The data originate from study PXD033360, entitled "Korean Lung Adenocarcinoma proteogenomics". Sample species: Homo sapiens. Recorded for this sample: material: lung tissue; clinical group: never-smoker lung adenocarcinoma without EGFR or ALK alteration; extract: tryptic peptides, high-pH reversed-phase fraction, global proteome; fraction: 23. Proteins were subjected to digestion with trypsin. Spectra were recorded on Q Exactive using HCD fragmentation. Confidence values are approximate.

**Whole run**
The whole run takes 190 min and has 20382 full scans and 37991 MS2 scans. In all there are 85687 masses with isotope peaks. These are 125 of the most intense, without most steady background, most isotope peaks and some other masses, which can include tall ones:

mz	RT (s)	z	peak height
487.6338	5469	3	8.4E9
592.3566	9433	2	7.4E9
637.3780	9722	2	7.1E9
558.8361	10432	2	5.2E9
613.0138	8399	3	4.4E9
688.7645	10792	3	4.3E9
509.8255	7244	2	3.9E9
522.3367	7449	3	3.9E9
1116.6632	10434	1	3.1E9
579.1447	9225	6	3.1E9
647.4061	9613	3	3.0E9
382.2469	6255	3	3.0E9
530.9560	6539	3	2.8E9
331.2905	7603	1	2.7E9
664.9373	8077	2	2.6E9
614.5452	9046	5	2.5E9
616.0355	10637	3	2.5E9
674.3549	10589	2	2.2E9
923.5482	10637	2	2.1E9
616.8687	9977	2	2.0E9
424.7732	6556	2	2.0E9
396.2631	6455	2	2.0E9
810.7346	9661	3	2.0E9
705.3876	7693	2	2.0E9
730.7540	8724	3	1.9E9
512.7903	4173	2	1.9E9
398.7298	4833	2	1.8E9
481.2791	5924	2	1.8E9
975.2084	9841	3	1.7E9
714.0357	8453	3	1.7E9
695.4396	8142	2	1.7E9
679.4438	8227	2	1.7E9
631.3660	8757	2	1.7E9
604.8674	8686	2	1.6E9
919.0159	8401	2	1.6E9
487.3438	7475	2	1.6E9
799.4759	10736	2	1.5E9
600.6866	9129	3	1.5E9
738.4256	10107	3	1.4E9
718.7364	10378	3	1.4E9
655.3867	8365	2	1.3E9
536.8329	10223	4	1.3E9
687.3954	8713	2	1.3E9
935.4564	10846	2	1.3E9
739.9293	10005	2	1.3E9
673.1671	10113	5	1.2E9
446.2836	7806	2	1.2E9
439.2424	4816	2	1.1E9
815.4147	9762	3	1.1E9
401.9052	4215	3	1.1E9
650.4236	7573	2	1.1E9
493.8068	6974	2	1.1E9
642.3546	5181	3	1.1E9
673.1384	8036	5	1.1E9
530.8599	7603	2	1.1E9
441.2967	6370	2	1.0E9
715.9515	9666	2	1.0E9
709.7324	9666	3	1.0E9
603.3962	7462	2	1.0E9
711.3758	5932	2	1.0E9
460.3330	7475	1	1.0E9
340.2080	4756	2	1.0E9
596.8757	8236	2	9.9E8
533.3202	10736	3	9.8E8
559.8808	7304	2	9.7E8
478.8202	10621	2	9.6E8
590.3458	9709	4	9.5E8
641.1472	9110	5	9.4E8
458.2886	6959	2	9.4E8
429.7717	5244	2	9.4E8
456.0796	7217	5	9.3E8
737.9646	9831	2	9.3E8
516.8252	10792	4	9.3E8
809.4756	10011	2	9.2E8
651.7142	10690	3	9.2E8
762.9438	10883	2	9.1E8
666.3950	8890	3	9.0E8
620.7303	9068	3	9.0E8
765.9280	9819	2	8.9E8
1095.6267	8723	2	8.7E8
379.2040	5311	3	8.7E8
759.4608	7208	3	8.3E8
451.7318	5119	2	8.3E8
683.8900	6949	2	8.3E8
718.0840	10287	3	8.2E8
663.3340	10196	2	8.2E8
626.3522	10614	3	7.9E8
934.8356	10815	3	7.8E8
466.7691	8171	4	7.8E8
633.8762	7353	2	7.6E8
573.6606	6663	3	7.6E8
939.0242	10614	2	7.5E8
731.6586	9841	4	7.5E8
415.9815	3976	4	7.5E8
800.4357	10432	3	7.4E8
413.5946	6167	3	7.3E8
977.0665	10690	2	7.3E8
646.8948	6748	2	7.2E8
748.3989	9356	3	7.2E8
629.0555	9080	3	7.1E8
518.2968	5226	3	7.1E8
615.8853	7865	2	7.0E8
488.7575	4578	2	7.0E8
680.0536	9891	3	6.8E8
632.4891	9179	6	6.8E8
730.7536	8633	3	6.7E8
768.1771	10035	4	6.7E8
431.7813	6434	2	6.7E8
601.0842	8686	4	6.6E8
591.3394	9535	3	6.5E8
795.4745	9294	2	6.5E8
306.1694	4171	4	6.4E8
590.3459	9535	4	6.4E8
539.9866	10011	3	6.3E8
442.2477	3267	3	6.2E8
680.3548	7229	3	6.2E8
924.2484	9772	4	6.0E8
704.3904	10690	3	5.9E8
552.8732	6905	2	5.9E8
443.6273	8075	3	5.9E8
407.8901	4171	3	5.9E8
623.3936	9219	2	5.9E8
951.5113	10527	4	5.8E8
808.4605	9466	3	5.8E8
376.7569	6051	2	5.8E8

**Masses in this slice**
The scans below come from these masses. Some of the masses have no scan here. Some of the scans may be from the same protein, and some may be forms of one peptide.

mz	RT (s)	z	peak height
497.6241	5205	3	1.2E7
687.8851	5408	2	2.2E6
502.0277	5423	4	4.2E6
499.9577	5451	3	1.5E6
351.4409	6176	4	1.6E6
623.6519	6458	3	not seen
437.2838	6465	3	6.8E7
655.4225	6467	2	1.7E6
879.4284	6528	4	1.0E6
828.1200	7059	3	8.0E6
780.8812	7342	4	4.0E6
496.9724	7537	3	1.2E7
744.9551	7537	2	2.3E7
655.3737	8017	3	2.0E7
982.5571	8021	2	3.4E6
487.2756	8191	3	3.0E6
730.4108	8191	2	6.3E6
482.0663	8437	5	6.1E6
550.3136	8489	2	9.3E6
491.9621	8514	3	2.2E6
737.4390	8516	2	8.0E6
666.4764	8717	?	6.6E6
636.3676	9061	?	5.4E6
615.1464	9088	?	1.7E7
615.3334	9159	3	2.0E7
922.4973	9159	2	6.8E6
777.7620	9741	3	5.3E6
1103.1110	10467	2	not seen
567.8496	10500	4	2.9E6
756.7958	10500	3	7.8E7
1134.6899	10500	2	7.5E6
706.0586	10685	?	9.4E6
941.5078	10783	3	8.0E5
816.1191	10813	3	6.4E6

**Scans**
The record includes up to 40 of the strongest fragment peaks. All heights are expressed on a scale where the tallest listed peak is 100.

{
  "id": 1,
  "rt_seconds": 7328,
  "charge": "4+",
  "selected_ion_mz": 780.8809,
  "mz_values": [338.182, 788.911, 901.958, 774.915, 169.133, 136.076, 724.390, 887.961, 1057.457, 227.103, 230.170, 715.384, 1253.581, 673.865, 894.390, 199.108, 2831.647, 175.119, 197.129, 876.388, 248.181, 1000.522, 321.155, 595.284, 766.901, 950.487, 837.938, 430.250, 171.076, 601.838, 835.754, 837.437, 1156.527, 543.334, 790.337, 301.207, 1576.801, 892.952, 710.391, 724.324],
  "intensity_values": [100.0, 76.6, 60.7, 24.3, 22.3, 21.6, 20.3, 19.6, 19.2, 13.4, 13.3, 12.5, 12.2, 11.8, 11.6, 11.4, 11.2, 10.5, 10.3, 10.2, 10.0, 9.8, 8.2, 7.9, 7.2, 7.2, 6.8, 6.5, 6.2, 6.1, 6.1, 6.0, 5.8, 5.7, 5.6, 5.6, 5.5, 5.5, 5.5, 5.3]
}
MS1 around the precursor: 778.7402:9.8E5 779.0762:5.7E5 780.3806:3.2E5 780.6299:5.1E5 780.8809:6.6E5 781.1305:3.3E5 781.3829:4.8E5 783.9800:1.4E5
Peaks accounted for:
y1 +R: 175.119
y2 +Y: 338.182
y5 +AAD: 595.284
y6 +E: 724.324
b1 +(tmt)-A: 301.207
b2 +E: 430.250
b3 +L: 543.334
b9²⁺: 601.838
b11²⁺ +SG: 673.865
b12²⁺ +T: 724.390
b13 +E: 1576.801
b13²⁺: 788.911
b14²⁺ +P: 837.437
b15²⁺ +E: 901.958
b16²⁺ +P: 950.487
y2-NH3: 321.155
y8-CH4SO: 894.390
y9-CH4SO: 1057.457
y10-CH4SO: 1156.527
y11-CH4SO: 1253.581
b12-H2O²⁺: 715.384
b15-H2O²⁺: 892.952
int. PV-CO: 169.133
int. PV: 197.129
int. EP-CO: 199.108
int. EP: 227.103
imm Y: 136.076
intact tag: 230.170
b14²⁺ 13C: 837.938
Possible peptides:
1. (tmt)-AELSYRGPVSGTEPEPVYSM(ox)EAADYR selected as M+1: 0.90
From: Src substrate cortactin (CTTN, Q14247)

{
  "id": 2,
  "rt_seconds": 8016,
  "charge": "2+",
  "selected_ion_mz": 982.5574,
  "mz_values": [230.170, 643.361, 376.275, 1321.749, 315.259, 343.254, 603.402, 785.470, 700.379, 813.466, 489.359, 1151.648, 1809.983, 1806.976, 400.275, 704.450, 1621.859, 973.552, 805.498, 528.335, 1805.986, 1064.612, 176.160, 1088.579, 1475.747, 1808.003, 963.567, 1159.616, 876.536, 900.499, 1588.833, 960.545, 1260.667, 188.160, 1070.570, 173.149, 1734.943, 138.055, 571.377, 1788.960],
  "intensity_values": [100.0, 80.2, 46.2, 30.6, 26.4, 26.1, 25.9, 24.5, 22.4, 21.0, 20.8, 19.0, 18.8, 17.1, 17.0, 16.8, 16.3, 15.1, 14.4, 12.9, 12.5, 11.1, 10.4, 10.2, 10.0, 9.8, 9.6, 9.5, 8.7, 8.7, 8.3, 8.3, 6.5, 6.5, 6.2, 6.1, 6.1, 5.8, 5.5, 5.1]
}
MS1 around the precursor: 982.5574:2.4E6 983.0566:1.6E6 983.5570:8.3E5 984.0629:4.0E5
Peaks accounted for:
y1 +K(tmt): 376.275
y2 +L: 489.359
y3 +N: 603.402
y4 +T: 704.450
y5 +T: 805.498
y6 +A: 876.536
y7 +S: 963.567
y8 +T: 1064.612
y9 +S: 1151.648
y11 +GI: 1321.749
y14 +GQD: 1621.859
b1 +(tmt)-I: 343.254
b2 +G: 400.275
b3 +Q: 528.335
b4 +D: 643.361
b5 +G: 700.379
b6 +I: 813.466
b7 +S: 900.499
b9 +TS: 1088.579
b10 +A: 1159.616
b11 +T: 1260.667
b13 +TN: 1475.747
b14 +L: 1588.833
b9-H2O: 1070.570
a1: 315.259
a6: 785.470
prec-H2O²⁺: 973.552
intact tag: 230.170
Possible peptides:
1. (tmt)-IGQDGISTSATTNLK(tmt): 0.99
From: Apolipoprotein B-100 (APOB, P04114)

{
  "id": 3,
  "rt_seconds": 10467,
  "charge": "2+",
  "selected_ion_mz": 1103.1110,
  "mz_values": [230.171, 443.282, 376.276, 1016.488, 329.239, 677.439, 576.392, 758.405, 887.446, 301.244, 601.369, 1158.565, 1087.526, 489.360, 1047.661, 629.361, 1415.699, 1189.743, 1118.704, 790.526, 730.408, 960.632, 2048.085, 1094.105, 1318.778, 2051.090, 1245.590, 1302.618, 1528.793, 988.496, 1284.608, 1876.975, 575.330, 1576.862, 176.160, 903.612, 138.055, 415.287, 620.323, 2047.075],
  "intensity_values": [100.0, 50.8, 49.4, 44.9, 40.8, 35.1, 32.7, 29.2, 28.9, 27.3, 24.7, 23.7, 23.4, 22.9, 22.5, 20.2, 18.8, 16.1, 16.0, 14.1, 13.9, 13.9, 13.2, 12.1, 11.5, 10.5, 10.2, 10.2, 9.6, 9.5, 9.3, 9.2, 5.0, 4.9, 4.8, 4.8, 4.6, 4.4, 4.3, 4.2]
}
Peaks accounted for:
y1 +K(tmt): 376.276
y2 +L: 489.360
y3 +S: 576.392
y4 +T: 677.439
y5 +L: 790.526
y6 +L: 903.612
y7 +G: 960.632
y8 +S: 1047.661
y9 +A: 1118.704
y10 +A: 1189.743
y11 +E: 1318.778
y13 +EE: 1576.862
y15 +NW: 1876.975
b1 +(tmt)-V: 329.239
b2 +N: 443.282
b3 +W: 629.361
b4 +E: 758.405
b5 +E: 887.446
b6 +E: 1016.488
b7 +A: 1087.526
b8 +A: 1158.565
b9 +S: 1245.590
b10 +G: 1302.618
b11 +L: 1415.699
b12 +L: 1528.793
b10-H2O: 1284.608
a1: 301.244
a2: 415.287
a3: 601.369
a4: 730.408
a6: 988.496
prec-H2O²⁺: 1094.105
intact tag: 230.171
Possible peptides:
1. (tmt)-VNWEEEAASGLLTSLK(tmt): 0.99
From: Apolipoprotein B-100 (APOB, P04114)

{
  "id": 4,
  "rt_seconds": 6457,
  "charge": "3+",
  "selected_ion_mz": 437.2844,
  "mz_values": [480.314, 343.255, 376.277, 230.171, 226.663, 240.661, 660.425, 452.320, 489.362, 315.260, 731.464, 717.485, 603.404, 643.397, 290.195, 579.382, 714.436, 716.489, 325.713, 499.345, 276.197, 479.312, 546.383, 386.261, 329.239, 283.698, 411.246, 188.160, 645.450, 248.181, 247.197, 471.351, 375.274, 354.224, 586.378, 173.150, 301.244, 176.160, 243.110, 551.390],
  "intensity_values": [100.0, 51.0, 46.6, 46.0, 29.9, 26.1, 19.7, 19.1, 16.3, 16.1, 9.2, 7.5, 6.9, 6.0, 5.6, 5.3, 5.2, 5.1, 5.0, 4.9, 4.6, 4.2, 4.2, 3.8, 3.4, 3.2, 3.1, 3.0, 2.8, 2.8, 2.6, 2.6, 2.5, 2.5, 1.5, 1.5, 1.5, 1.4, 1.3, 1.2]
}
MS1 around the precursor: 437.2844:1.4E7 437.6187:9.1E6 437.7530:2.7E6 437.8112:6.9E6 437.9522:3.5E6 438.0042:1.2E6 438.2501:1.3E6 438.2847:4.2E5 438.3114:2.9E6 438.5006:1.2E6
Peaks accounted for:
y1 +K(tmt): 376.277
y2 +L: 489.362
y3 +N: 603.404
y4 +G: 660.425
y5 +A: 731.464
b1 +(tmt)-L: 343.255
b2 +H: 480.314
b2²⁺: 240.661
b3 +V: 579.382
b3²⁺: 290.195
b4²⁺ +A: 325.713
b5²⁺ +G: 354.224
b6²⁺ +N: 411.246
y2-H2O: 471.351
y3-NH3: 586.378
y4-NH3: 643.397
y5-NH3: 714.436
a1: 315.260
a2: 452.320
a3: 551.390
int. AGN: 243.110
intact tag: 230.171
Possible peptides:
1. (tmt)-LHVAGNLK(tmt): 0.99
From: Apolipoprotein B-100 (APOB, P04114)

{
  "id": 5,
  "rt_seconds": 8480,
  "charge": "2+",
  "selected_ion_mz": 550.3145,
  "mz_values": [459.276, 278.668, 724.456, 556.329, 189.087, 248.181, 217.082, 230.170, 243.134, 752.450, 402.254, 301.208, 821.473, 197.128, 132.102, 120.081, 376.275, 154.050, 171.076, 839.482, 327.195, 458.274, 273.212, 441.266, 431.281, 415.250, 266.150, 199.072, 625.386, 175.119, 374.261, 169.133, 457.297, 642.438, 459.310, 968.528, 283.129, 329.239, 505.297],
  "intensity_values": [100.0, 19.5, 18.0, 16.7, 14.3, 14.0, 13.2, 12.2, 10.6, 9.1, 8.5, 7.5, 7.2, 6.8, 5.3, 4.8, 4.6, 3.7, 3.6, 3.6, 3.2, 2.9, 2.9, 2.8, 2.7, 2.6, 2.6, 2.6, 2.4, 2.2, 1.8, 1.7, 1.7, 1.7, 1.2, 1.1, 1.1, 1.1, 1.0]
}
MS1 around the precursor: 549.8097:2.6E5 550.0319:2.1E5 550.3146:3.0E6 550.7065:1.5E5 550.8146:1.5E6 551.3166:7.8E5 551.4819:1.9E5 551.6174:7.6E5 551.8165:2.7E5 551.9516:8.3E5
Peaks accounted for:
y1 +L: 132.102
b1 +(tmt)-A: 301.208
b2 +T: 402.254
b3 +G: 459.276
b4 +P: 556.329
b6 +PV: 752.450
b7 +S: 839.482
b8 +E: 968.528
y2-H2O: 243.134
b3-H2O: 441.266
b7-H2O: 821.473
a1: 273.212
a2: 374.261
a3: 431.281
a6: 724.456
int. PV-CO: 169.133
int. SE-CO: 189.087
int. PV: 197.128
int. SE-H2O: 199.072
int. SE: 217.082
intact tag: 230.170
Possible peptides:
1. (tmt)-ATGPPVSEL: 0.99
From: Histone H1.5 (H1-5, P16401)

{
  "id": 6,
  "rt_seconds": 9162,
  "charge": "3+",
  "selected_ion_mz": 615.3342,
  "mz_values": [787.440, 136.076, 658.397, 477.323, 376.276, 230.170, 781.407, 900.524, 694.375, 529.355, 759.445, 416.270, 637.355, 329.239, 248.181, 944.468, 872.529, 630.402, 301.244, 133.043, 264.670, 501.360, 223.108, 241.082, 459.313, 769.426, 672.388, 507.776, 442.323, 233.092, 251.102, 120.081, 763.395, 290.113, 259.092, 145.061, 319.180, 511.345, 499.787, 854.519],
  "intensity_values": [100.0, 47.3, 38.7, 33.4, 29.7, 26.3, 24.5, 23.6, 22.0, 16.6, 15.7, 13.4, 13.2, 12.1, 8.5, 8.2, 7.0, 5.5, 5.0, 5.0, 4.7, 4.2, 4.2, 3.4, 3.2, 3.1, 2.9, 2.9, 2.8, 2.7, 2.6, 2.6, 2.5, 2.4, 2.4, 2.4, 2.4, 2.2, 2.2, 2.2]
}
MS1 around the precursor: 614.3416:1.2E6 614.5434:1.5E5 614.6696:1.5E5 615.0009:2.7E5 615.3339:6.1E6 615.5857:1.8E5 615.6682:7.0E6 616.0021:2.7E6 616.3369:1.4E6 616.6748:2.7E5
Peaks accounted for:
y1 +K(tmt): 376.276
y2 +T: 477.323
y3 +C(cam): 637.355
y3²⁺: 319.180
y4 +G: 694.375
y5 +S: 781.407
y6 +Y: 944.468
b1 +(tmt)-V: 329.239
b2 +S: 416.270
b3 +L: 529.355
b4 +E: 658.397
b5 +E: 787.440
b6 +I: 900.524
y2-H2O: 459.313
y5-H2O: 763.395
b3-H2O: 511.345
b5-H2O: 769.426
a1: 301.244
a3: 501.360
a4: 630.402
a5: 759.445
a6: 872.529
int. SG: 145.061
int. YS-CO: 223.108
int. YS-H2O: 233.092
int. EE-H2O: 241.082
int. YS: 251.102
int. EE: 259.092
imm C(cam): 133.043
imm Y: 136.076
intact tag: 230.170
Possible peptides:
1. (tmt)-VSLEEIYSGC(cam)TK(tmt): 0.99
From: DnaJ homolog subfamily B member 1 (DNAJB1, P25685) (or a close relative)

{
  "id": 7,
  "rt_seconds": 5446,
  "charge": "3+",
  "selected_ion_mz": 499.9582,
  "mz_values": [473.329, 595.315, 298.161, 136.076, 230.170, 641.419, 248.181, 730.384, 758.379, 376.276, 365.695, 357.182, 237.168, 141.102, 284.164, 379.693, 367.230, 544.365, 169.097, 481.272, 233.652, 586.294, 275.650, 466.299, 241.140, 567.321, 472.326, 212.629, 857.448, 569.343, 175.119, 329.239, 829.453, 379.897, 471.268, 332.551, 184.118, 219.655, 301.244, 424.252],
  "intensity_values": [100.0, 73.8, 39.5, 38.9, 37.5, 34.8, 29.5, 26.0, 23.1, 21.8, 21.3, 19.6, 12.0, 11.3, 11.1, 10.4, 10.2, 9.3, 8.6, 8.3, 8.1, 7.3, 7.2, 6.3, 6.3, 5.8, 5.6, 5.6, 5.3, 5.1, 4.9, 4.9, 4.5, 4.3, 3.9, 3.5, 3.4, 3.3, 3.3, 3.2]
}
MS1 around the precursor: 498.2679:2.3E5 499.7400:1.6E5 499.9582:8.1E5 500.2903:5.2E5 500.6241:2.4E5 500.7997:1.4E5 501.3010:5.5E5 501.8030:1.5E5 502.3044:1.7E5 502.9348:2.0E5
Peaks accounted for:
y1 +K(tmt): 376.276
y2 +P: 473.329
y2²⁺: 237.168
y3 +A: 544.365
y4 +P: 641.419
b1 +(tmt)-H: 367.230
b1²⁺: 184.118
b2 +G: 424.252
b2²⁺: 212.629
b3 +G: 481.272
b3²⁺: 241.140
b4 +N: 595.315
b4²⁺: 298.161
b5 +Y: 758.379
b5²⁺: 379.693
b6 +V: 857.448
a4: 567.321
a5: 730.384
a6: 829.453
int. PA-CO: 141.102
int. PA: 169.097
imm Y: 136.076
intact tag: 230.170
Possible peptides:
1. (tmt)-HGGNYVPAPK(tmt): 0.99
From: Protein OSCP1 (OSCP1, Q8WVF1)

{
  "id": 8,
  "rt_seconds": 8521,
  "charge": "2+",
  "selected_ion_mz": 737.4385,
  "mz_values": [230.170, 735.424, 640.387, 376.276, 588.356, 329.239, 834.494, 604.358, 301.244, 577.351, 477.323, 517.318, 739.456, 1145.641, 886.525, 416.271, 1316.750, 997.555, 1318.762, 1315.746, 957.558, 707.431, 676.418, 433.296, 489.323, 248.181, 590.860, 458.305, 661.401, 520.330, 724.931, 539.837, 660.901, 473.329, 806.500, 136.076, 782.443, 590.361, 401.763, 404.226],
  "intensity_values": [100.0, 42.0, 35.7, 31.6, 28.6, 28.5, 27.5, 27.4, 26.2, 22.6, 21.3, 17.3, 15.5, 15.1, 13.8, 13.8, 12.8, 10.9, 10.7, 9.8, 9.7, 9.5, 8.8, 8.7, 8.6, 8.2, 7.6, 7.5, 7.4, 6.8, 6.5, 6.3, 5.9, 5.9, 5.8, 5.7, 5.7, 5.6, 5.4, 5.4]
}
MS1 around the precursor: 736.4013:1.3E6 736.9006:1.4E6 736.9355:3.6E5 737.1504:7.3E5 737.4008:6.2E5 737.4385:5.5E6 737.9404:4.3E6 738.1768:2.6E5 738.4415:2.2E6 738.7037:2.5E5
Peaks accounted for:
y1 +K(tmt): 376.276
y2 +T: 477.323
y3 +Y: 640.387
y4 +V: 739.456
y5 +F: 886.525
y6 +A: 957.558
y8 +ST: 1145.641
b1 +(tmt)-V: 329.239
b2 +S: 416.271
b3 +T: 517.318
b4 +A: 588.356
b5 +F: 735.424
b6 +V: 834.494
b7 +Y: 997.555
a1: 301.244
a3: 489.323
a5: 707.431
a6: 806.500
imm Y: 136.076
intact tag: 230.170
Possible peptides:
1. (tmt)-VSTAFVYTK(tmt): 0.99
From: Apolipoprotein B-100 (APOB, P04114)

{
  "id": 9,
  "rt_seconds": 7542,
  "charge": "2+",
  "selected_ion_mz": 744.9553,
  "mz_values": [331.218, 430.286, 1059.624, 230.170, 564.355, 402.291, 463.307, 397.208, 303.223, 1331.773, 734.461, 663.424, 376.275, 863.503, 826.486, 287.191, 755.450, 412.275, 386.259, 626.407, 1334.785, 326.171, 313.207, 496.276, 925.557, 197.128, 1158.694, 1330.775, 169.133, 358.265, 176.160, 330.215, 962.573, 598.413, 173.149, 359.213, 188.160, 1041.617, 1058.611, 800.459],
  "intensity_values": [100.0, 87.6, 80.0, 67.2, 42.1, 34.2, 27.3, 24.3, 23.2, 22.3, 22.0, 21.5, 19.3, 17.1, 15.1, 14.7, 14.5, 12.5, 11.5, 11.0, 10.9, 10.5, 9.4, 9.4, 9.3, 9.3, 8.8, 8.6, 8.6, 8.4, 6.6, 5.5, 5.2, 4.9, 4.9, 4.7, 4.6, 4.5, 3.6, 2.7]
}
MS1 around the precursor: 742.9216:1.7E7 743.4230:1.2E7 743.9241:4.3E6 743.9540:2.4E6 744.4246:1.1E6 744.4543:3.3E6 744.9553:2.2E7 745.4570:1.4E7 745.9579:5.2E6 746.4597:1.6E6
Peaks accounted for:
y1 +K(tmt): 376.275
y2 +S: 463.307
y3 +T: 564.355
y4 +V: 663.424
y5 +A: 734.461
y6 +E: 863.503
y7 +V: 962.573
y8 +P: 1059.624
y9 +V: 1158.694
b1 +(tmt)-T: 331.218
b2 +V: 430.286
b4 +PV: 626.407
b5 +E: 755.450
b6 +A: 826.486
b7 +V: 925.557
y1-H2O: 358.265
y8-H2O: 1041.617
b2-H2O: 412.275
a1: 303.223
a2: 402.291
a4: 598.413
int. VP-CO: 169.133
int. VP: 197.128
int. PVE: 326.171
int. PVEA: 397.208
int. PVEAV: 496.276
intact tag: 230.170
Possible peptides:
1. (tmt)-TVPVEAVTSK(tmt): 0.99
From: Src substrate cortactin (CTTN, Q14247)

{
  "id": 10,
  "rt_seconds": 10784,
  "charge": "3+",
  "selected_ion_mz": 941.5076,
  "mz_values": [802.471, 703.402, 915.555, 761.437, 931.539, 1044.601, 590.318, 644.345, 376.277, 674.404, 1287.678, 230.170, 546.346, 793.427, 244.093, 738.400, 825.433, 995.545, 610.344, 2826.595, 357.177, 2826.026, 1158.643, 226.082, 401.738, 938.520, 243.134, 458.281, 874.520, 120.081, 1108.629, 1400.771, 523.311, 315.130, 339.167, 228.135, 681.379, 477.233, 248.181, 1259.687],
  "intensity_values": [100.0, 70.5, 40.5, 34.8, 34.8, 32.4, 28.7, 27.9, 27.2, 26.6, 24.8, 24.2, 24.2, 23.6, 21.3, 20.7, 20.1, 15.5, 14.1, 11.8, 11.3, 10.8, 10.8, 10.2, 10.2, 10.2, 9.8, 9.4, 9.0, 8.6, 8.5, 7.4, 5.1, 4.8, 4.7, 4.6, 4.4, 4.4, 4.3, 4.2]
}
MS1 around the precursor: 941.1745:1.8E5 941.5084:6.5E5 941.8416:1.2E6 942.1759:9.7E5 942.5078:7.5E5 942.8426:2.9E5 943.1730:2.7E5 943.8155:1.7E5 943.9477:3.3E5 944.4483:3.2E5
Peaks accounted for:
y1 +K(tmt): 376.277
y2 +M(ox): 523.311
y3 +S: 610.344
y4 +A: 681.379
y5 +G: 738.400
y6 +S: 825.433
y7 +L: 938.520
y8 +G: 995.545
y9 +L: 1108.629
b2 +(tmt)-C(cam)S: 477.233
b3 +L: 590.318
b4 +L: 703.402
b5 +V: 802.471
b6 +L: 915.555
b7 +E: 1044.601
b8 +N: 1158.643
b9 +E: 1287.678
b10 +L: 1400.771
y3-CH4SO: 546.346
y5-CH4SO: 674.404
y6-CH4SO: 761.437
y7-CH4SO: 874.520
y8-CH4SO: 931.539
a9: 1259.687
int. EN-H2O: 226.082
int. LN: 228.135
int. LE: 243.134
int. EN: 244.093
int. NAE: 315.130
int. LEN-H2O: 339.167
int. LEN: 357.177
intact tag: 230.170
Possible peptides:
1. (tmt)-C(cam)SLLVLENELNAELGLSGASM(ox)K(tmt): 0.99
From: Apolipoprotein B-100 (APOB, P04114)

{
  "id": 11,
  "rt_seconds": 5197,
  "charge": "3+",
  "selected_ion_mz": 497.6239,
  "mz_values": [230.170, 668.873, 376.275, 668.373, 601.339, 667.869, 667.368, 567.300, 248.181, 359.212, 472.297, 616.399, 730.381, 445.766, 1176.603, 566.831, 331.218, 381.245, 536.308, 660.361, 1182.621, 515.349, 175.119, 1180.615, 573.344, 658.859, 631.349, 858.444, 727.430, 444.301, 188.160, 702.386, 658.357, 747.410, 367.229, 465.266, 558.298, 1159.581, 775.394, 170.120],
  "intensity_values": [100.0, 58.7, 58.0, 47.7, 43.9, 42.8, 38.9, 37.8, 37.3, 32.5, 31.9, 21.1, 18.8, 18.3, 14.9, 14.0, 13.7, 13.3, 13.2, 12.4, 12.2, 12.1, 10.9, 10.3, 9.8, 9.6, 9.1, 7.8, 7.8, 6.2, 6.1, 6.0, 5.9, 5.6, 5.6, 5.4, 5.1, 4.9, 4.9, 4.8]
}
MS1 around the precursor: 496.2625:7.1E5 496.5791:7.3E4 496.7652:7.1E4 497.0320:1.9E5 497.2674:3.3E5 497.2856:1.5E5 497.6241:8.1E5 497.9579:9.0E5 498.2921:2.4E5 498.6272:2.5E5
Peaks accounted for:
y1 +K(tmt): 376.275
y4²⁺ +QTR: 381.245
y5²⁺ +E: 445.766
y7²⁺ +LE: 566.831
b1 +(tmt)-E: 359.212
b2 +L: 472.297
b3 +E: 601.339
b4 +E: 730.381
b5 +Q: 858.444
b7²⁺ +TR: 558.298
y2-NH3: 515.349
y3-NH3: 616.399
a1: 331.218
a2: 444.301
a3: 573.344
a4: 702.386
intact tag: 230.170
Possible peptides:
1. (tmt)-ELEEQTRK(tmt): 0.99
From: Radixin (RDX, P35241)

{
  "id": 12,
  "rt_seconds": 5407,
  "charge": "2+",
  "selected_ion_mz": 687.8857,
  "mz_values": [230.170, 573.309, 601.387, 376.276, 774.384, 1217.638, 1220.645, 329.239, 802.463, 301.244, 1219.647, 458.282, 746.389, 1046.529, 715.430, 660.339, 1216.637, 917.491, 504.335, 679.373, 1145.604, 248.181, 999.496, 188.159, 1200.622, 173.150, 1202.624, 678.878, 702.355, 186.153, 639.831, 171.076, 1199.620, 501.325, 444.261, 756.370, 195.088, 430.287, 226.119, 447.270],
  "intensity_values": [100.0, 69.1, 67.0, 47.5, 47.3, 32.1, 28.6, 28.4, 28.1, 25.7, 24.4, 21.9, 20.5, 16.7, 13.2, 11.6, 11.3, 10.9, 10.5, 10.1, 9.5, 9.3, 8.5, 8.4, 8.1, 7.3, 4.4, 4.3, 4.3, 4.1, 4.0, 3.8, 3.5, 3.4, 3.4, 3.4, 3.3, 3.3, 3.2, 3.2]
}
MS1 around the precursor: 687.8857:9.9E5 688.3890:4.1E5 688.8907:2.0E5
Peaks accounted for:
y1 +K(tmt): 376.276
y2 +Q: 504.335
y3 +P: 601.387
y4 +N: 715.430
y5 +S: 802.463
y6 +D: 917.491
y7 +E: 1046.529
b1 +(tmt)-V: 329.239
b2 +E: 458.282
b3 +D: 573.309
b4 +S: 660.339
b5 +N: 774.384
b7 +PQ: 999.496
b5-H2O: 756.370
a1: 301.244
a2: 430.287
a5: 746.389
prec-H2O²⁺: 678.878
prec-NH3²⁺: 679.373
int. PQ: 226.119
intact tag: 230.170
Possible peptides:
1. (tmt)-VEDSNPQK(tmt): 0.99
From: Thymocyte nuclear protein 1 (THYN1, Q9P016)

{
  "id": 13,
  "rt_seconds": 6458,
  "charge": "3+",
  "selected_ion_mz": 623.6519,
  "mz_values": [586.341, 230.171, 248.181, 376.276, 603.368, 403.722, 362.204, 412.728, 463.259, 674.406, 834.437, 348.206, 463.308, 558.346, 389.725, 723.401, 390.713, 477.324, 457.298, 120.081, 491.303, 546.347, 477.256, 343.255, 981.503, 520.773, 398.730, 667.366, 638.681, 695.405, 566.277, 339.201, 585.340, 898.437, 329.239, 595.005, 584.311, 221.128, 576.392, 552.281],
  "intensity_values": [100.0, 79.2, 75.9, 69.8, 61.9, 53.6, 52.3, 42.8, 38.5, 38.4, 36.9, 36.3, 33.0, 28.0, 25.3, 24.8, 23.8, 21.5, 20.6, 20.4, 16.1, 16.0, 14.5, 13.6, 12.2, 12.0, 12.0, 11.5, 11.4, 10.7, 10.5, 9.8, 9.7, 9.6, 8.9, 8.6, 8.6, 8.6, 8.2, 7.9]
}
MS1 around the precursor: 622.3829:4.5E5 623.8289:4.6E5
Peaks accounted for:
y1 +K(tmt): 376.276
y2 +S: 463.308
y4 +GM(ox): 667.366
y6 +C(cam)A: 898.437
b1 +(tmt)-L: 343.255
b2 +N: 457.298
b3 +E: 586.341
b4 +H: 723.401
b4²⁺: 362.204
b5²⁺ +T: 412.728
b7²⁺ +FC(cam): 566.277
y3-CH4SO: 546.347
y4-CH4SO: 603.368
y5-CH4SO: 674.406
y6-CH4SO: 834.437
y7-CH4SO: 981.503
b5-H2O²⁺: 403.722
b6-H2O²⁺: 477.256
a3: 558.346
a4: 695.405
imm F: 120.081
intact tag: 230.171
Possible peptides:
1. (tmt)-LNEHTFC(cam)AGM(ox)SK(tmt): 0.99
From: Haptoglobin (HP, P00738)

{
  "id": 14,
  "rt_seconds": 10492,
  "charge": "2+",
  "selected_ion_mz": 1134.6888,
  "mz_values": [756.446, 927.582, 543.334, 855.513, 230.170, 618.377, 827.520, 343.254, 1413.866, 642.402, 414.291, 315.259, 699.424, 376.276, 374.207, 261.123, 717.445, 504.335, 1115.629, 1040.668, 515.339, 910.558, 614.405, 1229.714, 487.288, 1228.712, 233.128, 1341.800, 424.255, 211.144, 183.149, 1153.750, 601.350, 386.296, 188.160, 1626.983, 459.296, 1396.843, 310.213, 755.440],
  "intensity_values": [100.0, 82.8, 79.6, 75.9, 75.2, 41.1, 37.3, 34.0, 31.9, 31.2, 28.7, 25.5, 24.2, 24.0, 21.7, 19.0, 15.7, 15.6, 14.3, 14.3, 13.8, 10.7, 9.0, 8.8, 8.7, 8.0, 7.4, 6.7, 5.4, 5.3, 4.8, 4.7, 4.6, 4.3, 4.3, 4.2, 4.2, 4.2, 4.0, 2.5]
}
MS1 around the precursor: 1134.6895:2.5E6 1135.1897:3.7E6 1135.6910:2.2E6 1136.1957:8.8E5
Peaks accounted for:
y1 +K(tmt): 376.276
y2 +Q: 504.335
y3 +N: 618.377
y4 +V: 717.445
y6 +PL: 927.582
y7 +L: 1040.668
y8 +L: 1153.750
y10 +PY: 1413.866
y13 +GGV: 1626.983
b1 +(tmt)-I: 343.254
b2 +A: 414.291
b3 +E: 543.334
b4 +V: 642.402
b5 +G: 699.424
b6 +G: 756.446
b7 +V: 855.513
b9 +PY: 1115.629
b10 +L: 1228.712
b11 +L: 1341.800
y3-NH3: 601.350
y6-NH3: 910.558
y10-NH3: 1396.843
a1: 315.259
a2: 386.296
a3: 515.339
a4: 614.405
a7: 827.520
int. LP-CO: 183.149
int. LP: 211.144
int. PY-CO: 233.128
int. PY: 261.123
int. PLV: 310.213
int. PYL: 374.207
int. PLVN: 424.255
int. PYLL: 487.288
intact tag: 230.170
b10 13C: 1229.714
Possible peptides:
1. (tmt)-IAEVGGVPYLLPLVNQK(tmt): 0.99
From: Ester hydrolase C11orf54 (C11orf54, Q9H0W9)

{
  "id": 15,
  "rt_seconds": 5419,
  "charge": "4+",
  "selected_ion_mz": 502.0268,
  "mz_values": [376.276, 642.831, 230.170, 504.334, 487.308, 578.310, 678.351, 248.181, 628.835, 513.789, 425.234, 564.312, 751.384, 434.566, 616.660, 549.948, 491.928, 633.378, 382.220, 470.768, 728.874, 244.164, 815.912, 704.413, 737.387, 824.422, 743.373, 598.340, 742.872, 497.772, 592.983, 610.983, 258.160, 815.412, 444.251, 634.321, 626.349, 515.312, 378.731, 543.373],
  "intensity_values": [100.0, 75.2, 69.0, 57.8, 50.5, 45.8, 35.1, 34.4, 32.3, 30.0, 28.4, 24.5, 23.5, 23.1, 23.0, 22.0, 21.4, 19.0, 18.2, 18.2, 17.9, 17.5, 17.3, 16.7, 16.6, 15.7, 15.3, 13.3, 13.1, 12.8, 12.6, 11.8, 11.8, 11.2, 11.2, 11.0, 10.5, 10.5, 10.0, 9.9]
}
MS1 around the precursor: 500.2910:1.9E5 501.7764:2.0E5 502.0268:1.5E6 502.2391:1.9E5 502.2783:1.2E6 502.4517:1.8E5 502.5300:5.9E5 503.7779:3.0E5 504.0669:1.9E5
Peaks accounted for:
y1 +K(tmt): 376.276
y2 +Q: 504.334
y3 +E: 633.378
y4 +A: 704.413
b2 +(tmt)-RE: 515.312
b2²⁺: 258.160
b4²⁺ +QL: 378.731
b5²⁺ +M: 444.251
b8³⁺ +REE: 434.566
b10²⁺ +AE: 751.384
b11²⁺ +Q: 815.412
y2-NH3: 487.308
y10-NH3²⁺: 737.387
b3-NH3: 626.349
b6-NH3²⁺: 513.789
b7-NH3²⁺: 578.310
b8-NH3²⁺: 642.831
b9-NH3²⁺: 678.351
b10-NH3²⁺: 742.872
prec-NH3⁴⁺: 497.772
intact tag: 230.170
b10-NH3²⁺ 13C: 743.373
b11²⁺ 13C: 815.912
Possible peptides:
1. (tmt)-REQLMREEAEQK(tmt): 0.99
From: Caprin-1 (CAPRIN1, Q14444)

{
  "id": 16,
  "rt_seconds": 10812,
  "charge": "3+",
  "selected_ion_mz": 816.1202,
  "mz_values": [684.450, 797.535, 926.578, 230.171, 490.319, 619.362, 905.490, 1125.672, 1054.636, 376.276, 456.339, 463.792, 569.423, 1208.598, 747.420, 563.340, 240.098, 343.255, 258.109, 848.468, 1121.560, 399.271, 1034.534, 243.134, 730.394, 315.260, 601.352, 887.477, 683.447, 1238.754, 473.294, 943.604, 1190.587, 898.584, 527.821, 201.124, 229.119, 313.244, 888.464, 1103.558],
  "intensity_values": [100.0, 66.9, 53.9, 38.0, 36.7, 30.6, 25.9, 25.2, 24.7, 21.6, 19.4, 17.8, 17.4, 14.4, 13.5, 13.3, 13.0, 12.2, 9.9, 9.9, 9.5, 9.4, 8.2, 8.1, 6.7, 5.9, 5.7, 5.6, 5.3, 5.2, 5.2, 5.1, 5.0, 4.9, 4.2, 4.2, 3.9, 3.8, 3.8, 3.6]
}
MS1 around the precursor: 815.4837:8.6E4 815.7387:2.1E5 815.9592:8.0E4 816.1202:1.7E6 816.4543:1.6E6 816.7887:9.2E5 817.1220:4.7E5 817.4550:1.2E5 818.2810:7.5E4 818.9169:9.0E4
Peaks accounted for:
y1 +K(tmt): 376.276
y2 +N: 490.319
y3 +E: 619.362
y4 +Q: 747.420
y5 +T: 848.468
y6 +G: 905.490
y7 +E: 1034.534
y8 +S: 1121.560
y9 +S: 1208.598
b1 +(tmt)-I: 343.255
b2 +L: 456.339
b3 +L: 569.423
b4 +D: 684.450
b5 +L: 797.535
b6 +E: 926.578
b7 +Q: 1054.636
b8 +A: 1125.672
b9 +L: 1238.754
y2-NH3: 473.294
y3-H2O: 601.352
y4-NH3: 730.394
y6-H2O: 887.477
y6-NH3: 888.464
y8-H2O: 1103.558
y9-H2O: 1190.587
a1: 315.260
a6: 898.584
int. LS: 201.124
int. LD: 229.119
int. EQ-H2O: 240.098
int. LE: 243.134
int. EQ: 258.109
intact tag: 230.171
Possible peptides:
1. (tmt)-ILLDLEQALSSEGTQENK(tmt): 0.99
From: Cullin-7 (CUL7, Q14999)

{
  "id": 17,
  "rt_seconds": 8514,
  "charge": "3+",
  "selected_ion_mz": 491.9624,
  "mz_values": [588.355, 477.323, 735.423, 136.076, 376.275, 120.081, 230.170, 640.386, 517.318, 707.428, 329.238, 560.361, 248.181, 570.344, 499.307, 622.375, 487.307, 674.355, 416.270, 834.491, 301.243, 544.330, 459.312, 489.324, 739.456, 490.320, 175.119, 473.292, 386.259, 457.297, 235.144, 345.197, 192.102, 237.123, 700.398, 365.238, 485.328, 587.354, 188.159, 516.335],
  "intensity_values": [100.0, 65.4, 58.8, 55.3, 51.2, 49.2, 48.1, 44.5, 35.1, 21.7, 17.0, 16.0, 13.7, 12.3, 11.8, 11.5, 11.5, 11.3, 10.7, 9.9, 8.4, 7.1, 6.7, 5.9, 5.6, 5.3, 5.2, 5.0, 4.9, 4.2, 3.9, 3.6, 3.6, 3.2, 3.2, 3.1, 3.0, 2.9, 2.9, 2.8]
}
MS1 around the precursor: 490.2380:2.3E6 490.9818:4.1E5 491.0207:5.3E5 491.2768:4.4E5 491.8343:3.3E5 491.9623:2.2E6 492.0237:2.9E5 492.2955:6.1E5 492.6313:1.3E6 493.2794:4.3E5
The same neutral mass as scan 8, at another charge and at about the same time. Shared peaks include scan 8's b3, b4, b5, b6, y1, y2, y3 and y4.
Peaks accounted for:
y1 +K(tmt): 376.275
y2 +T: 477.323
y3 +Y: 640.386
y4 +V: 739.456
b1 +(tmt)-V: 329.238
b2 +S: 416.270
b3 +T: 517.318
b4 +A: 588.355
b5 +F: 735.423
b6 +V: 834.491
y2-H2O: 459.312
y3-H2O: 622.375
b3-H2O: 499.307
b4-H2O: 570.344
a1: 301.243
a3: 489.324
a4: 560.361
a5: 707.428
imm F: 120.081
imm Y: 136.076
intact tag: 230.170
Possible peptides:
1. (tmt)-VSTAFVYTK(tmt): 0.99
From: Apolipoprotein B-100 (APOB, P04114)

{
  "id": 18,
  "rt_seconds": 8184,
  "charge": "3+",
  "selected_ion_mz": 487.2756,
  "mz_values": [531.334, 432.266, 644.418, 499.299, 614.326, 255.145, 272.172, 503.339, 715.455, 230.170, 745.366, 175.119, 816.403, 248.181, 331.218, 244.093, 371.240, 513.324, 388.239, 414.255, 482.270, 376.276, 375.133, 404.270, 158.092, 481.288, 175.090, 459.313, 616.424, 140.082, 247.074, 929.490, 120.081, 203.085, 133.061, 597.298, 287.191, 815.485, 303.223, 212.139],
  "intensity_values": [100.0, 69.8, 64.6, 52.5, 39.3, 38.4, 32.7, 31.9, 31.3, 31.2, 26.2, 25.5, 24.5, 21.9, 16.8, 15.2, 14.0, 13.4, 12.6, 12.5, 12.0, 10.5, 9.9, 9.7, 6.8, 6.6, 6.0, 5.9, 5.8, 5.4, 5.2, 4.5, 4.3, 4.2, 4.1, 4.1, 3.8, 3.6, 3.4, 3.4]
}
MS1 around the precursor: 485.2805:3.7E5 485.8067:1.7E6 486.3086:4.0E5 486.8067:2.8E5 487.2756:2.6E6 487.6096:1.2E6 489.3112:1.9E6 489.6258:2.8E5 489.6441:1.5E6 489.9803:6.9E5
Peaks accounted for:
y1 +R: 175.119
y2 +P: 272.172
y3 +V: 371.240
y4 +Q: 499.299
y5 +D: 614.326
y6 +M: 745.366
y7 +A: 816.403
y8 +L: 929.490
b1 +(tmt)-T: 331.218
b2 +T: 432.266
b3 +V: 531.334
b4 +L: 644.418
b5 +A: 715.455
y1-NH3: 158.092
y2-NH3: 255.145
y4-H2O: 481.288
y4-NH3: 482.270
y5-NH3: 597.298
b2-H2O: 414.255
b3-H2O: 513.324
a1: 303.223
a2: 404.270
a3: 503.339
a4: 616.424
int. AM-CO: 175.090
int. AM: 203.085
int. DQ: 244.093
int. MD: 247.074
int. MDQ: 375.133
intact tag: 230.170
Possible peptides:
1. (tmt)-TTVLAMDQVPR: 0.99
From: NAD(P) transhydrogenase, mitochondrial (NNT, Q13423)

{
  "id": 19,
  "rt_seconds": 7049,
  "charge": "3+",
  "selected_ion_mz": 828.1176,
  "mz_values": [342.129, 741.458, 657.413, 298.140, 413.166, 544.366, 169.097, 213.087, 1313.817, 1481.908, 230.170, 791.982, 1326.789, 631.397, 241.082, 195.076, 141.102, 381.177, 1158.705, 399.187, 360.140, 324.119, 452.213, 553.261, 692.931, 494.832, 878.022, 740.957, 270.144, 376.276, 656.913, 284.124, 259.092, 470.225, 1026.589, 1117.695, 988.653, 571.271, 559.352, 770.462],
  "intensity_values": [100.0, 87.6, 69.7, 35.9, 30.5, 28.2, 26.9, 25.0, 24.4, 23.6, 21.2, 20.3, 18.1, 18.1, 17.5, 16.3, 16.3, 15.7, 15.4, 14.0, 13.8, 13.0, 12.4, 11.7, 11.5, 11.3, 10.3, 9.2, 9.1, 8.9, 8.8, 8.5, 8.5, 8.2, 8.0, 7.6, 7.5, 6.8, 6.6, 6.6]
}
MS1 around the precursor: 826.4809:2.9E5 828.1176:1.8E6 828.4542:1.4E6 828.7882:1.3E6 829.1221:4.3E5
Peaks accounted for:
y1 +K(tmt): 376.276
y3 +PA: 544.366
y4 +S: 631.397
y5 +K(tmt): 988.653
y5²⁺: 494.832
y6 +E: 1117.695
y6²⁺: 559.352
y8 +PV: 1313.817
y8²⁺: 657.413
y9²⁺ +A: 692.931
y10 +P: 1481.908
y10²⁺: 741.458
y11²⁺ +T: 791.982
y13²⁺ +TA: 878.022
y16²⁺ +PAE: 1026.589
b2 +(ac)-SE: 259.092
b3 +T: 360.140
b2-H2O: 241.082
b3-H2O: 342.129
b4-H2O: 413.166
int. AP-CO: 141.102
int. AP: 169.097
int. TAP: 270.144
int. PAE: 298.140
int. ETAP: 399.187
int. PAETA: 470.225
int. PAETAT: 571.271
int. PVEK(tmt)S: 770.462
intact tag: 230.170
Possible peptides:
1. (ac)-SETAPAETATPAPVEK(tmt)SPAK(tmt): 0.99
From: Histone H1.5 (H1-5, P16401)

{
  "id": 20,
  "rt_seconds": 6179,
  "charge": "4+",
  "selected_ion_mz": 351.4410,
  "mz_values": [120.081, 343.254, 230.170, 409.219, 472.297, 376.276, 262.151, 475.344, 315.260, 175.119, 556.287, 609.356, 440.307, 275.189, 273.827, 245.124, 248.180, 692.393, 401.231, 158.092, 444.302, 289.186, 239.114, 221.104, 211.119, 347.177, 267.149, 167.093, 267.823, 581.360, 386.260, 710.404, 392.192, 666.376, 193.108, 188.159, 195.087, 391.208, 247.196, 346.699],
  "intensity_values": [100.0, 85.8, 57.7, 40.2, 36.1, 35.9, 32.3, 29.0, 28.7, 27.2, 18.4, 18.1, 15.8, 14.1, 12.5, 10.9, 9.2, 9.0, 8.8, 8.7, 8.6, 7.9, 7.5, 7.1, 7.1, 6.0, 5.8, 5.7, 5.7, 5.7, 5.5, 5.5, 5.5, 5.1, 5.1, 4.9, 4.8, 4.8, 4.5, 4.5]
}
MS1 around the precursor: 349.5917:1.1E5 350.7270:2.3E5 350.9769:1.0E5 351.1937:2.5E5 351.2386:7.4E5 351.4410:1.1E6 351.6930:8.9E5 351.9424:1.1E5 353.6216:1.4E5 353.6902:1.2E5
Peaks accounted for:
y1 +R: 175.119
y2 +S: 262.151
y3 +F: 409.219
y4 +F: 556.287
y5²⁺ +H: 347.177
b1 +(tmt)-L: 343.254
b2 +E: 472.297
b3 +H: 609.356
b4 +T: 710.404
y1-NH3: 158.092
y2-NH3: 245.124
y3-H2O: 391.208
y3-NH3: 392.192
b4-H2O: 692.393
b4-H2O²⁺: 346.699
a1: 315.260
a2: 444.302
a3: 581.360
int. HT-CO: 211.119
int. HT-H2O: 221.104
int. HT: 239.114
imm F: 120.081
intact tag: 230.170
Possible peptides:
1. (tmt)-LEHTHFFSR: 0.99
From: Ester hydrolase C11orf54 (C11orf54, Q9H0W9)

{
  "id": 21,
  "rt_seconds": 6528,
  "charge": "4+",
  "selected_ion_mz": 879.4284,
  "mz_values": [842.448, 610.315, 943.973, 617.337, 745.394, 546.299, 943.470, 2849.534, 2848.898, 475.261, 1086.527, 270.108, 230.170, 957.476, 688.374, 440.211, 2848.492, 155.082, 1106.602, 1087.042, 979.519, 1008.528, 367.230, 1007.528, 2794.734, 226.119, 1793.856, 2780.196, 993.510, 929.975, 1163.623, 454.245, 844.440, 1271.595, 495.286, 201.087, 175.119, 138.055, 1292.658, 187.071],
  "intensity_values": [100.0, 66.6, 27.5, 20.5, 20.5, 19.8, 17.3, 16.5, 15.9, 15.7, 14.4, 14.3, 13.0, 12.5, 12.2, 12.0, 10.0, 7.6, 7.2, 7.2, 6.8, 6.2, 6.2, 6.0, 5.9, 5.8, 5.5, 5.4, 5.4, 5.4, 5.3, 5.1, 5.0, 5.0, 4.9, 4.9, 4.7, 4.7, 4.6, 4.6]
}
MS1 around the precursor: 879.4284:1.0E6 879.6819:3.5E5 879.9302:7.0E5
Peaks accounted for:
y1 +R: 175.119
y5: 475.261
y6 +A: 546.299
y7 +A: 617.337
y8 +A: 688.374
y9 +G: 745.394
y10 +P: 842.448
y11 +D: 957.476
y15: 1271.595
b1 +(tmt)-H: 367.230
b2 +Q: 495.286
b3 +D: 610.315
b6²⁺ +PGD: 440.211
b17²⁺: 943.470
int. PG: 155.082
int. GE: 187.071
int. EA: 201.087
int. PGA: 226.119
int. DPG: 270.108
intact tag: 230.170
b17²⁺ 13C: 943.973
Possible peptides:
1. (tmt)-HQDPGDPGPGIRTEAGAVGEAGGAEDPGAAAGGSVR selected as M+2: 0.90
From: Nonsense-mediated mRNA decay factor SMG8 (SMG8, Q8ND04)

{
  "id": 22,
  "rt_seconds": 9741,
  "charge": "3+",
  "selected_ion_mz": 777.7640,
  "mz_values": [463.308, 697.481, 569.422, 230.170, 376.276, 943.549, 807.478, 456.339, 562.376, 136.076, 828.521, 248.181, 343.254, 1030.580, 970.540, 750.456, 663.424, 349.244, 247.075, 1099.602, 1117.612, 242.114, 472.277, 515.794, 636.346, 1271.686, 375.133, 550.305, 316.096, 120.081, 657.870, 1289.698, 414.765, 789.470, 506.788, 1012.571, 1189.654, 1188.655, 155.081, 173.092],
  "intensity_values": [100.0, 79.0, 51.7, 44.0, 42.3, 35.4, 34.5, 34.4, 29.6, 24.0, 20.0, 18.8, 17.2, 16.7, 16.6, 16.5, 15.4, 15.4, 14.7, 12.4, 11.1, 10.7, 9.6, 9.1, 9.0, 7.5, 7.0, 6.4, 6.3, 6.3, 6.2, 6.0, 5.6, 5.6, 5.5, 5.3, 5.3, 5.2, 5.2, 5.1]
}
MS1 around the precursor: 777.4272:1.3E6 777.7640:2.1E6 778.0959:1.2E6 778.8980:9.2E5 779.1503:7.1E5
Peaks accounted for:
y1 +K(tmt): 376.276
y2 +S: 463.308
y3 +V: 562.376
y4 +T: 663.424
y5 +S: 750.456
y6 +G: 807.478
y7 +Y: 970.540
b1 +(tmt)-L: 343.254
b2 +L: 456.339
b3 +L: 569.422
b4 +Q: 697.481
b5 +M: 828.521
b6 +D: 943.549
b7 +S: 1030.580
b8 +S: 1117.612
b9 +A: 1188.655
b10 +T: 1289.698
y6-H2O: 789.470
b7-H2O: 1012.571
b8-H2O: 1099.602
b10-H2O: 1271.686
int. AT-H2O: 155.081
int. AT: 173.092
int. MD: 247.075
int. QMD: 375.133
imm Y: 136.076
intact tag: 230.170
b9 13C: 1189.654
Possible peptides:
1. (tmt)-LLLQMDSSATAYGSTVSK(tmt) selected as M+1: 0.99
From: Apolipoprotein B-100 (APOB, P04114)

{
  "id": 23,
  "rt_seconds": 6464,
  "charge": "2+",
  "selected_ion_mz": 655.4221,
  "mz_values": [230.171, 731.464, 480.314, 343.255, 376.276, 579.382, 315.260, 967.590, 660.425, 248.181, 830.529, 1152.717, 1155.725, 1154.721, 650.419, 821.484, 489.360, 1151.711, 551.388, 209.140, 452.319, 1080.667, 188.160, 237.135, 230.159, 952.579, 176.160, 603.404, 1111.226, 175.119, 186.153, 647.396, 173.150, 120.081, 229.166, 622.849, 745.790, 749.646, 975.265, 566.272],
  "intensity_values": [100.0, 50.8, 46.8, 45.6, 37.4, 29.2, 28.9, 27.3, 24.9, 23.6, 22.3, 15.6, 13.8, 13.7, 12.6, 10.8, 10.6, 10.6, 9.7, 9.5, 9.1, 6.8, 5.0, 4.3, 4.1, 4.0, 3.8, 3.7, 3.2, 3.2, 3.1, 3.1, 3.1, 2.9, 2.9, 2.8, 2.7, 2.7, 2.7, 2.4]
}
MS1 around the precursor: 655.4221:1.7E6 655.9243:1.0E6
Same neutral mass as scan 4, in a different charge state and at about the same time. The peaks in common include that scan's b1, b2, b3, y1, y2, y3, y4 and y5.
Peaks accounted for:
y1 +K(tmt): 376.276
y2 +L: 489.360
y3 +N: 603.404
y4 +G: 660.425
y5 +A: 731.464
y6 +V: 830.529
y7 +H: 967.590
b1 +(tmt)-L: 343.255
b2 +H: 480.314
b3 +V: 579.382
b4 +A: 650.419
b6 +GN: 821.484
a1: 315.260
a2: 452.319
a3: 551.388
int. HV-CO: 209.140
int. HV: 237.135
intact tag: 230.171
Possible peptides:
1. (tmt)-LHVAGNLK(tmt): 0.99
From: Apolipoprotein B-100 (APOB, P04114)

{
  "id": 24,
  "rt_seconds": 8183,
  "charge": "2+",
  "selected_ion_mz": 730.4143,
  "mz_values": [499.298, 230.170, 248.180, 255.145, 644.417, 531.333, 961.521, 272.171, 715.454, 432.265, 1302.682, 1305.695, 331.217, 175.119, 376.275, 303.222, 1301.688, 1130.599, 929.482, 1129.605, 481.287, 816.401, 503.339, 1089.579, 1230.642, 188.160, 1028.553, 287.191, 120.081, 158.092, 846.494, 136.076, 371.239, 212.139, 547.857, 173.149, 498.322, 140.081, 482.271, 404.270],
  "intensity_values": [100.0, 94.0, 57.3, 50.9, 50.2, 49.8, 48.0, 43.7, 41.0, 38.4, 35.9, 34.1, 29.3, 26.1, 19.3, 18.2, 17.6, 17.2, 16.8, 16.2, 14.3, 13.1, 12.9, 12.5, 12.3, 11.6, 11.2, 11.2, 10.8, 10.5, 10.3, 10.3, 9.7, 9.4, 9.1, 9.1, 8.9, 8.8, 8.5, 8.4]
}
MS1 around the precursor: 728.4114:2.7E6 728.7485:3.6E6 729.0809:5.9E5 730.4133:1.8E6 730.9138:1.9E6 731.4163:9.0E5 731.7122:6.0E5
The same neutral mass as scan 18, in a different charge state and at about the same time. Shared peaks include that scan's b4, b5, y1, y2, y3, y4, y7 and y8.
Peaks accounted for:
y1 +R: 175.119
y2 +P: 272.171
y3 +V: 371.239
y4 +Q: 499.298
y7 +AMD: 816.401
y8 +L: 929.482
y9 +V: 1028.553
y10 +T: 1129.605
b1 +(tmt)-T: 331.217
b2 +T: 432.265
b3 +V: 531.333
b4 +L: 644.417
b5 +A: 715.454
b6 +M: 846.494
b7 +D: 961.521
b8 +Q: 1089.579
y1-NH3: 158.092
y2-NH3: 255.145
y4-H2O: 481.287
y4-NH3: 482.271
a1: 303.222
a2: 404.270
a3: 503.339
intact tag: 230.170
y10 13C: 1130.599
Possible peptides:
1. (tmt)-TTVLAMDQVPR: 0.90
From: NAD(P) transhydrogenase, mitochondrial (NNT, Q13423)

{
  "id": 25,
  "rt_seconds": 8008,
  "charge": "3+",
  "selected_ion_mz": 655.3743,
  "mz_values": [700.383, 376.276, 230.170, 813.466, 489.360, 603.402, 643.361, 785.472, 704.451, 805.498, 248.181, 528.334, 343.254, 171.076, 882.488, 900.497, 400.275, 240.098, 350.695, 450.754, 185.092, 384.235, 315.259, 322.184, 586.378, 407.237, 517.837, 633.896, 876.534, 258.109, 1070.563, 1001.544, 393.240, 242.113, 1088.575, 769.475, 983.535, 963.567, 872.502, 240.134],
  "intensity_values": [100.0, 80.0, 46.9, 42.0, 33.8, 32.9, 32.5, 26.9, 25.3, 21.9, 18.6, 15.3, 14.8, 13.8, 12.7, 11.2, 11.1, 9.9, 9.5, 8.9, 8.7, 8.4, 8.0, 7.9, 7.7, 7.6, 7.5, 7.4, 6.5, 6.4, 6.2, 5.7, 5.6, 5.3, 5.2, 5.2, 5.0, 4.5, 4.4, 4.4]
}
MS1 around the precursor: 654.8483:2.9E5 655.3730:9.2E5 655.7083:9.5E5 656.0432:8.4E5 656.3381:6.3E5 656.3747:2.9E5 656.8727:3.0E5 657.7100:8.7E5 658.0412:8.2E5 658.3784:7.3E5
Same neutral mass as scan 2, in a different charge state and at about the same time. Shared peaks include that scan's b9, y1, y2, y3, y4, y5, y6 and y7.
Peaks accounted for:
y1 +K(tmt): 376.276
y2 +L: 489.360
y3 +N: 603.402
y4 +T: 704.451
y5 +T: 805.498
y6 +A: 876.534
y7 +S: 963.567
b1 +(tmt)-I: 343.254
b2 +G: 400.275
b3 +Q: 528.334
b4 +D: 643.361
b5 +G: 700.383
b6 +I: 813.466
b7 +S: 900.497
b8 +T: 1001.544
b9 +S: 1088.575
y3-NH3: 586.378
b7-H2O: 882.488
b8-H2O: 983.535
b9-H2O: 1070.563
a1: 315.259
a6: 785.472
a7: 872.502
intact tag: 230.170
Possible peptides:
1. (tmt)-IGQDGISTSATTNLK(tmt): 0.99
From: Apolipoprotein B-100 (APOB, P04114)

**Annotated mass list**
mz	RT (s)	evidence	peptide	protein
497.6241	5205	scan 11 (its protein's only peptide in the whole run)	(tmt)-ELEEQTRK(tmt)	RDX (rests on one peptide)
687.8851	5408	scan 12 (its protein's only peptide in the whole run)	(tmt)-VEDSNPQK(tmt)	THYN1 (rests on one peptide)
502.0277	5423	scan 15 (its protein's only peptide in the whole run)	(tmt)-REQLMREEAEQK(tmt)	CAPRIN1 (rests on one peptide)
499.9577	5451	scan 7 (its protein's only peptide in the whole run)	(tmt)-HGGNYVPAPK(tmt)	OSCP1 (rests on one peptide)
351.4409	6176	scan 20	(tmt)-LEHTHFFSR	C11orf54
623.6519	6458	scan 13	(tmt)-LNEHTFC(cam)AGM(ox)SK(tmt)	HP
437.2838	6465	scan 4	(tmt)-LHVAGNLK(tmt)	APOB
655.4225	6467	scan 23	(tmt)-LHVAGNLK(tmt)	APOB
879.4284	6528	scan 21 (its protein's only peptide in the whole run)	(tmt)-HQDPGDPGPGIRTEAGAVGEAGGAEDPGAAAGGSVR selected as M+2	SMG8 (rests on one peptide)
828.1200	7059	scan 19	(ac)-SETAPAETATPAPVEK(tmt)SPAK(tmt)	H1-5
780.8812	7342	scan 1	(tmt)-AELSYRGPVSGTEPEPVYSM(ox)EAADYR selected as M+1	CTTN
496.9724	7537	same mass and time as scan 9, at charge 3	(tmt)-TVPVEAVTSK(tmt)	CTTN
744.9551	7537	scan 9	(tmt)-TVPVEAVTSK(tmt)	CTTN
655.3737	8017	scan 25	(tmt)-IGQDGISTSATTNLK(tmt)	APOB
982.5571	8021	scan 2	(tmt)-IGQDGISTSATTNLK(tmt)	APOB
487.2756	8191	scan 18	(tmt)-TTVLAMDQVPR	NNT
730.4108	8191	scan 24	(tmt)-TTVLAMDQVPR	NNT
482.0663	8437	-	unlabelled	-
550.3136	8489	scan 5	(tmt)-ATGPPVSEL	H1-5
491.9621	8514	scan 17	(tmt)-VSTAFVYTK(tmt)	APOB
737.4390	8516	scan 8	(tmt)-VSTAFVYTK(tmt)	APOB
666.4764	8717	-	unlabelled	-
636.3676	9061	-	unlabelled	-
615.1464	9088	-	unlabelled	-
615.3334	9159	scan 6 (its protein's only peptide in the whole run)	(tmt)-VSLEEIYSGC(cam)TK(tmt)	DNAJB1 (or a close relative) (rests on one peptide)
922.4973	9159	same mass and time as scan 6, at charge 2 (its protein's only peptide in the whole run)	(tmt)-VSLEEIYSGC(cam)TK(tmt)	DNAJB1 (or a close relative) (rests on one peptide)
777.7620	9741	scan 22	(tmt)-LLLQMDSSATAYGSTVSK(tmt) selected as M+1	APOB
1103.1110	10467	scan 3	(tmt)-VNWEEEAASGLLTSLK(tmt)	APOB
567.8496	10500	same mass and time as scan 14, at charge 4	(tmt)-IAEVGGVPYLLPLVNQK(tmt)	C11orf54
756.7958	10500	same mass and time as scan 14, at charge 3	(tmt)-IAEVGGVPYLLPLVNQK(tmt)	C11orf54
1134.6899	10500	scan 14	(tmt)-IAEVGGVPYLLPLVNQK(tmt)	C11orf54
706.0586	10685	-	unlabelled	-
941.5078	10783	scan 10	(tmt)-C(cam)SLLVLENELNAELGLSGASM(ox)K(tmt)	APOB
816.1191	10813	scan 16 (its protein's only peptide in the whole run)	(tmt)-ILLDLEQALSSEGTQENK(tmt)	CUL7 (rests on one peptide)

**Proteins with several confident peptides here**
- Scans 1 and 9: 2 peptides of Src substrate cortactin (CTTN, Q14247). These scans cover residues 337-346 and 429-454 of its 550 residues.
- Scans 2, 3, 4, 8, 10, 17, 22, 23 and 25: 6 peptides of Apolipoprotein B-100 (APOB, P04114). These scans cover residues 1146-1163, 1647-1683, 1821-1828, 3704-3712 and 4056-4071 of its 4563 residues.
- Scans 5 and 19: 2 peptides of Histone H1.5 (H1-5, P16401). These scans cover residues 2-21 and 38-46 of its 226 residues.
- Scans 14 and 20: 2 peptides of Ester hydrolase C11orf54 (C11orf54, Q9H0W9). These scans cover residues 59-75 and 264-272 of its 315 residues.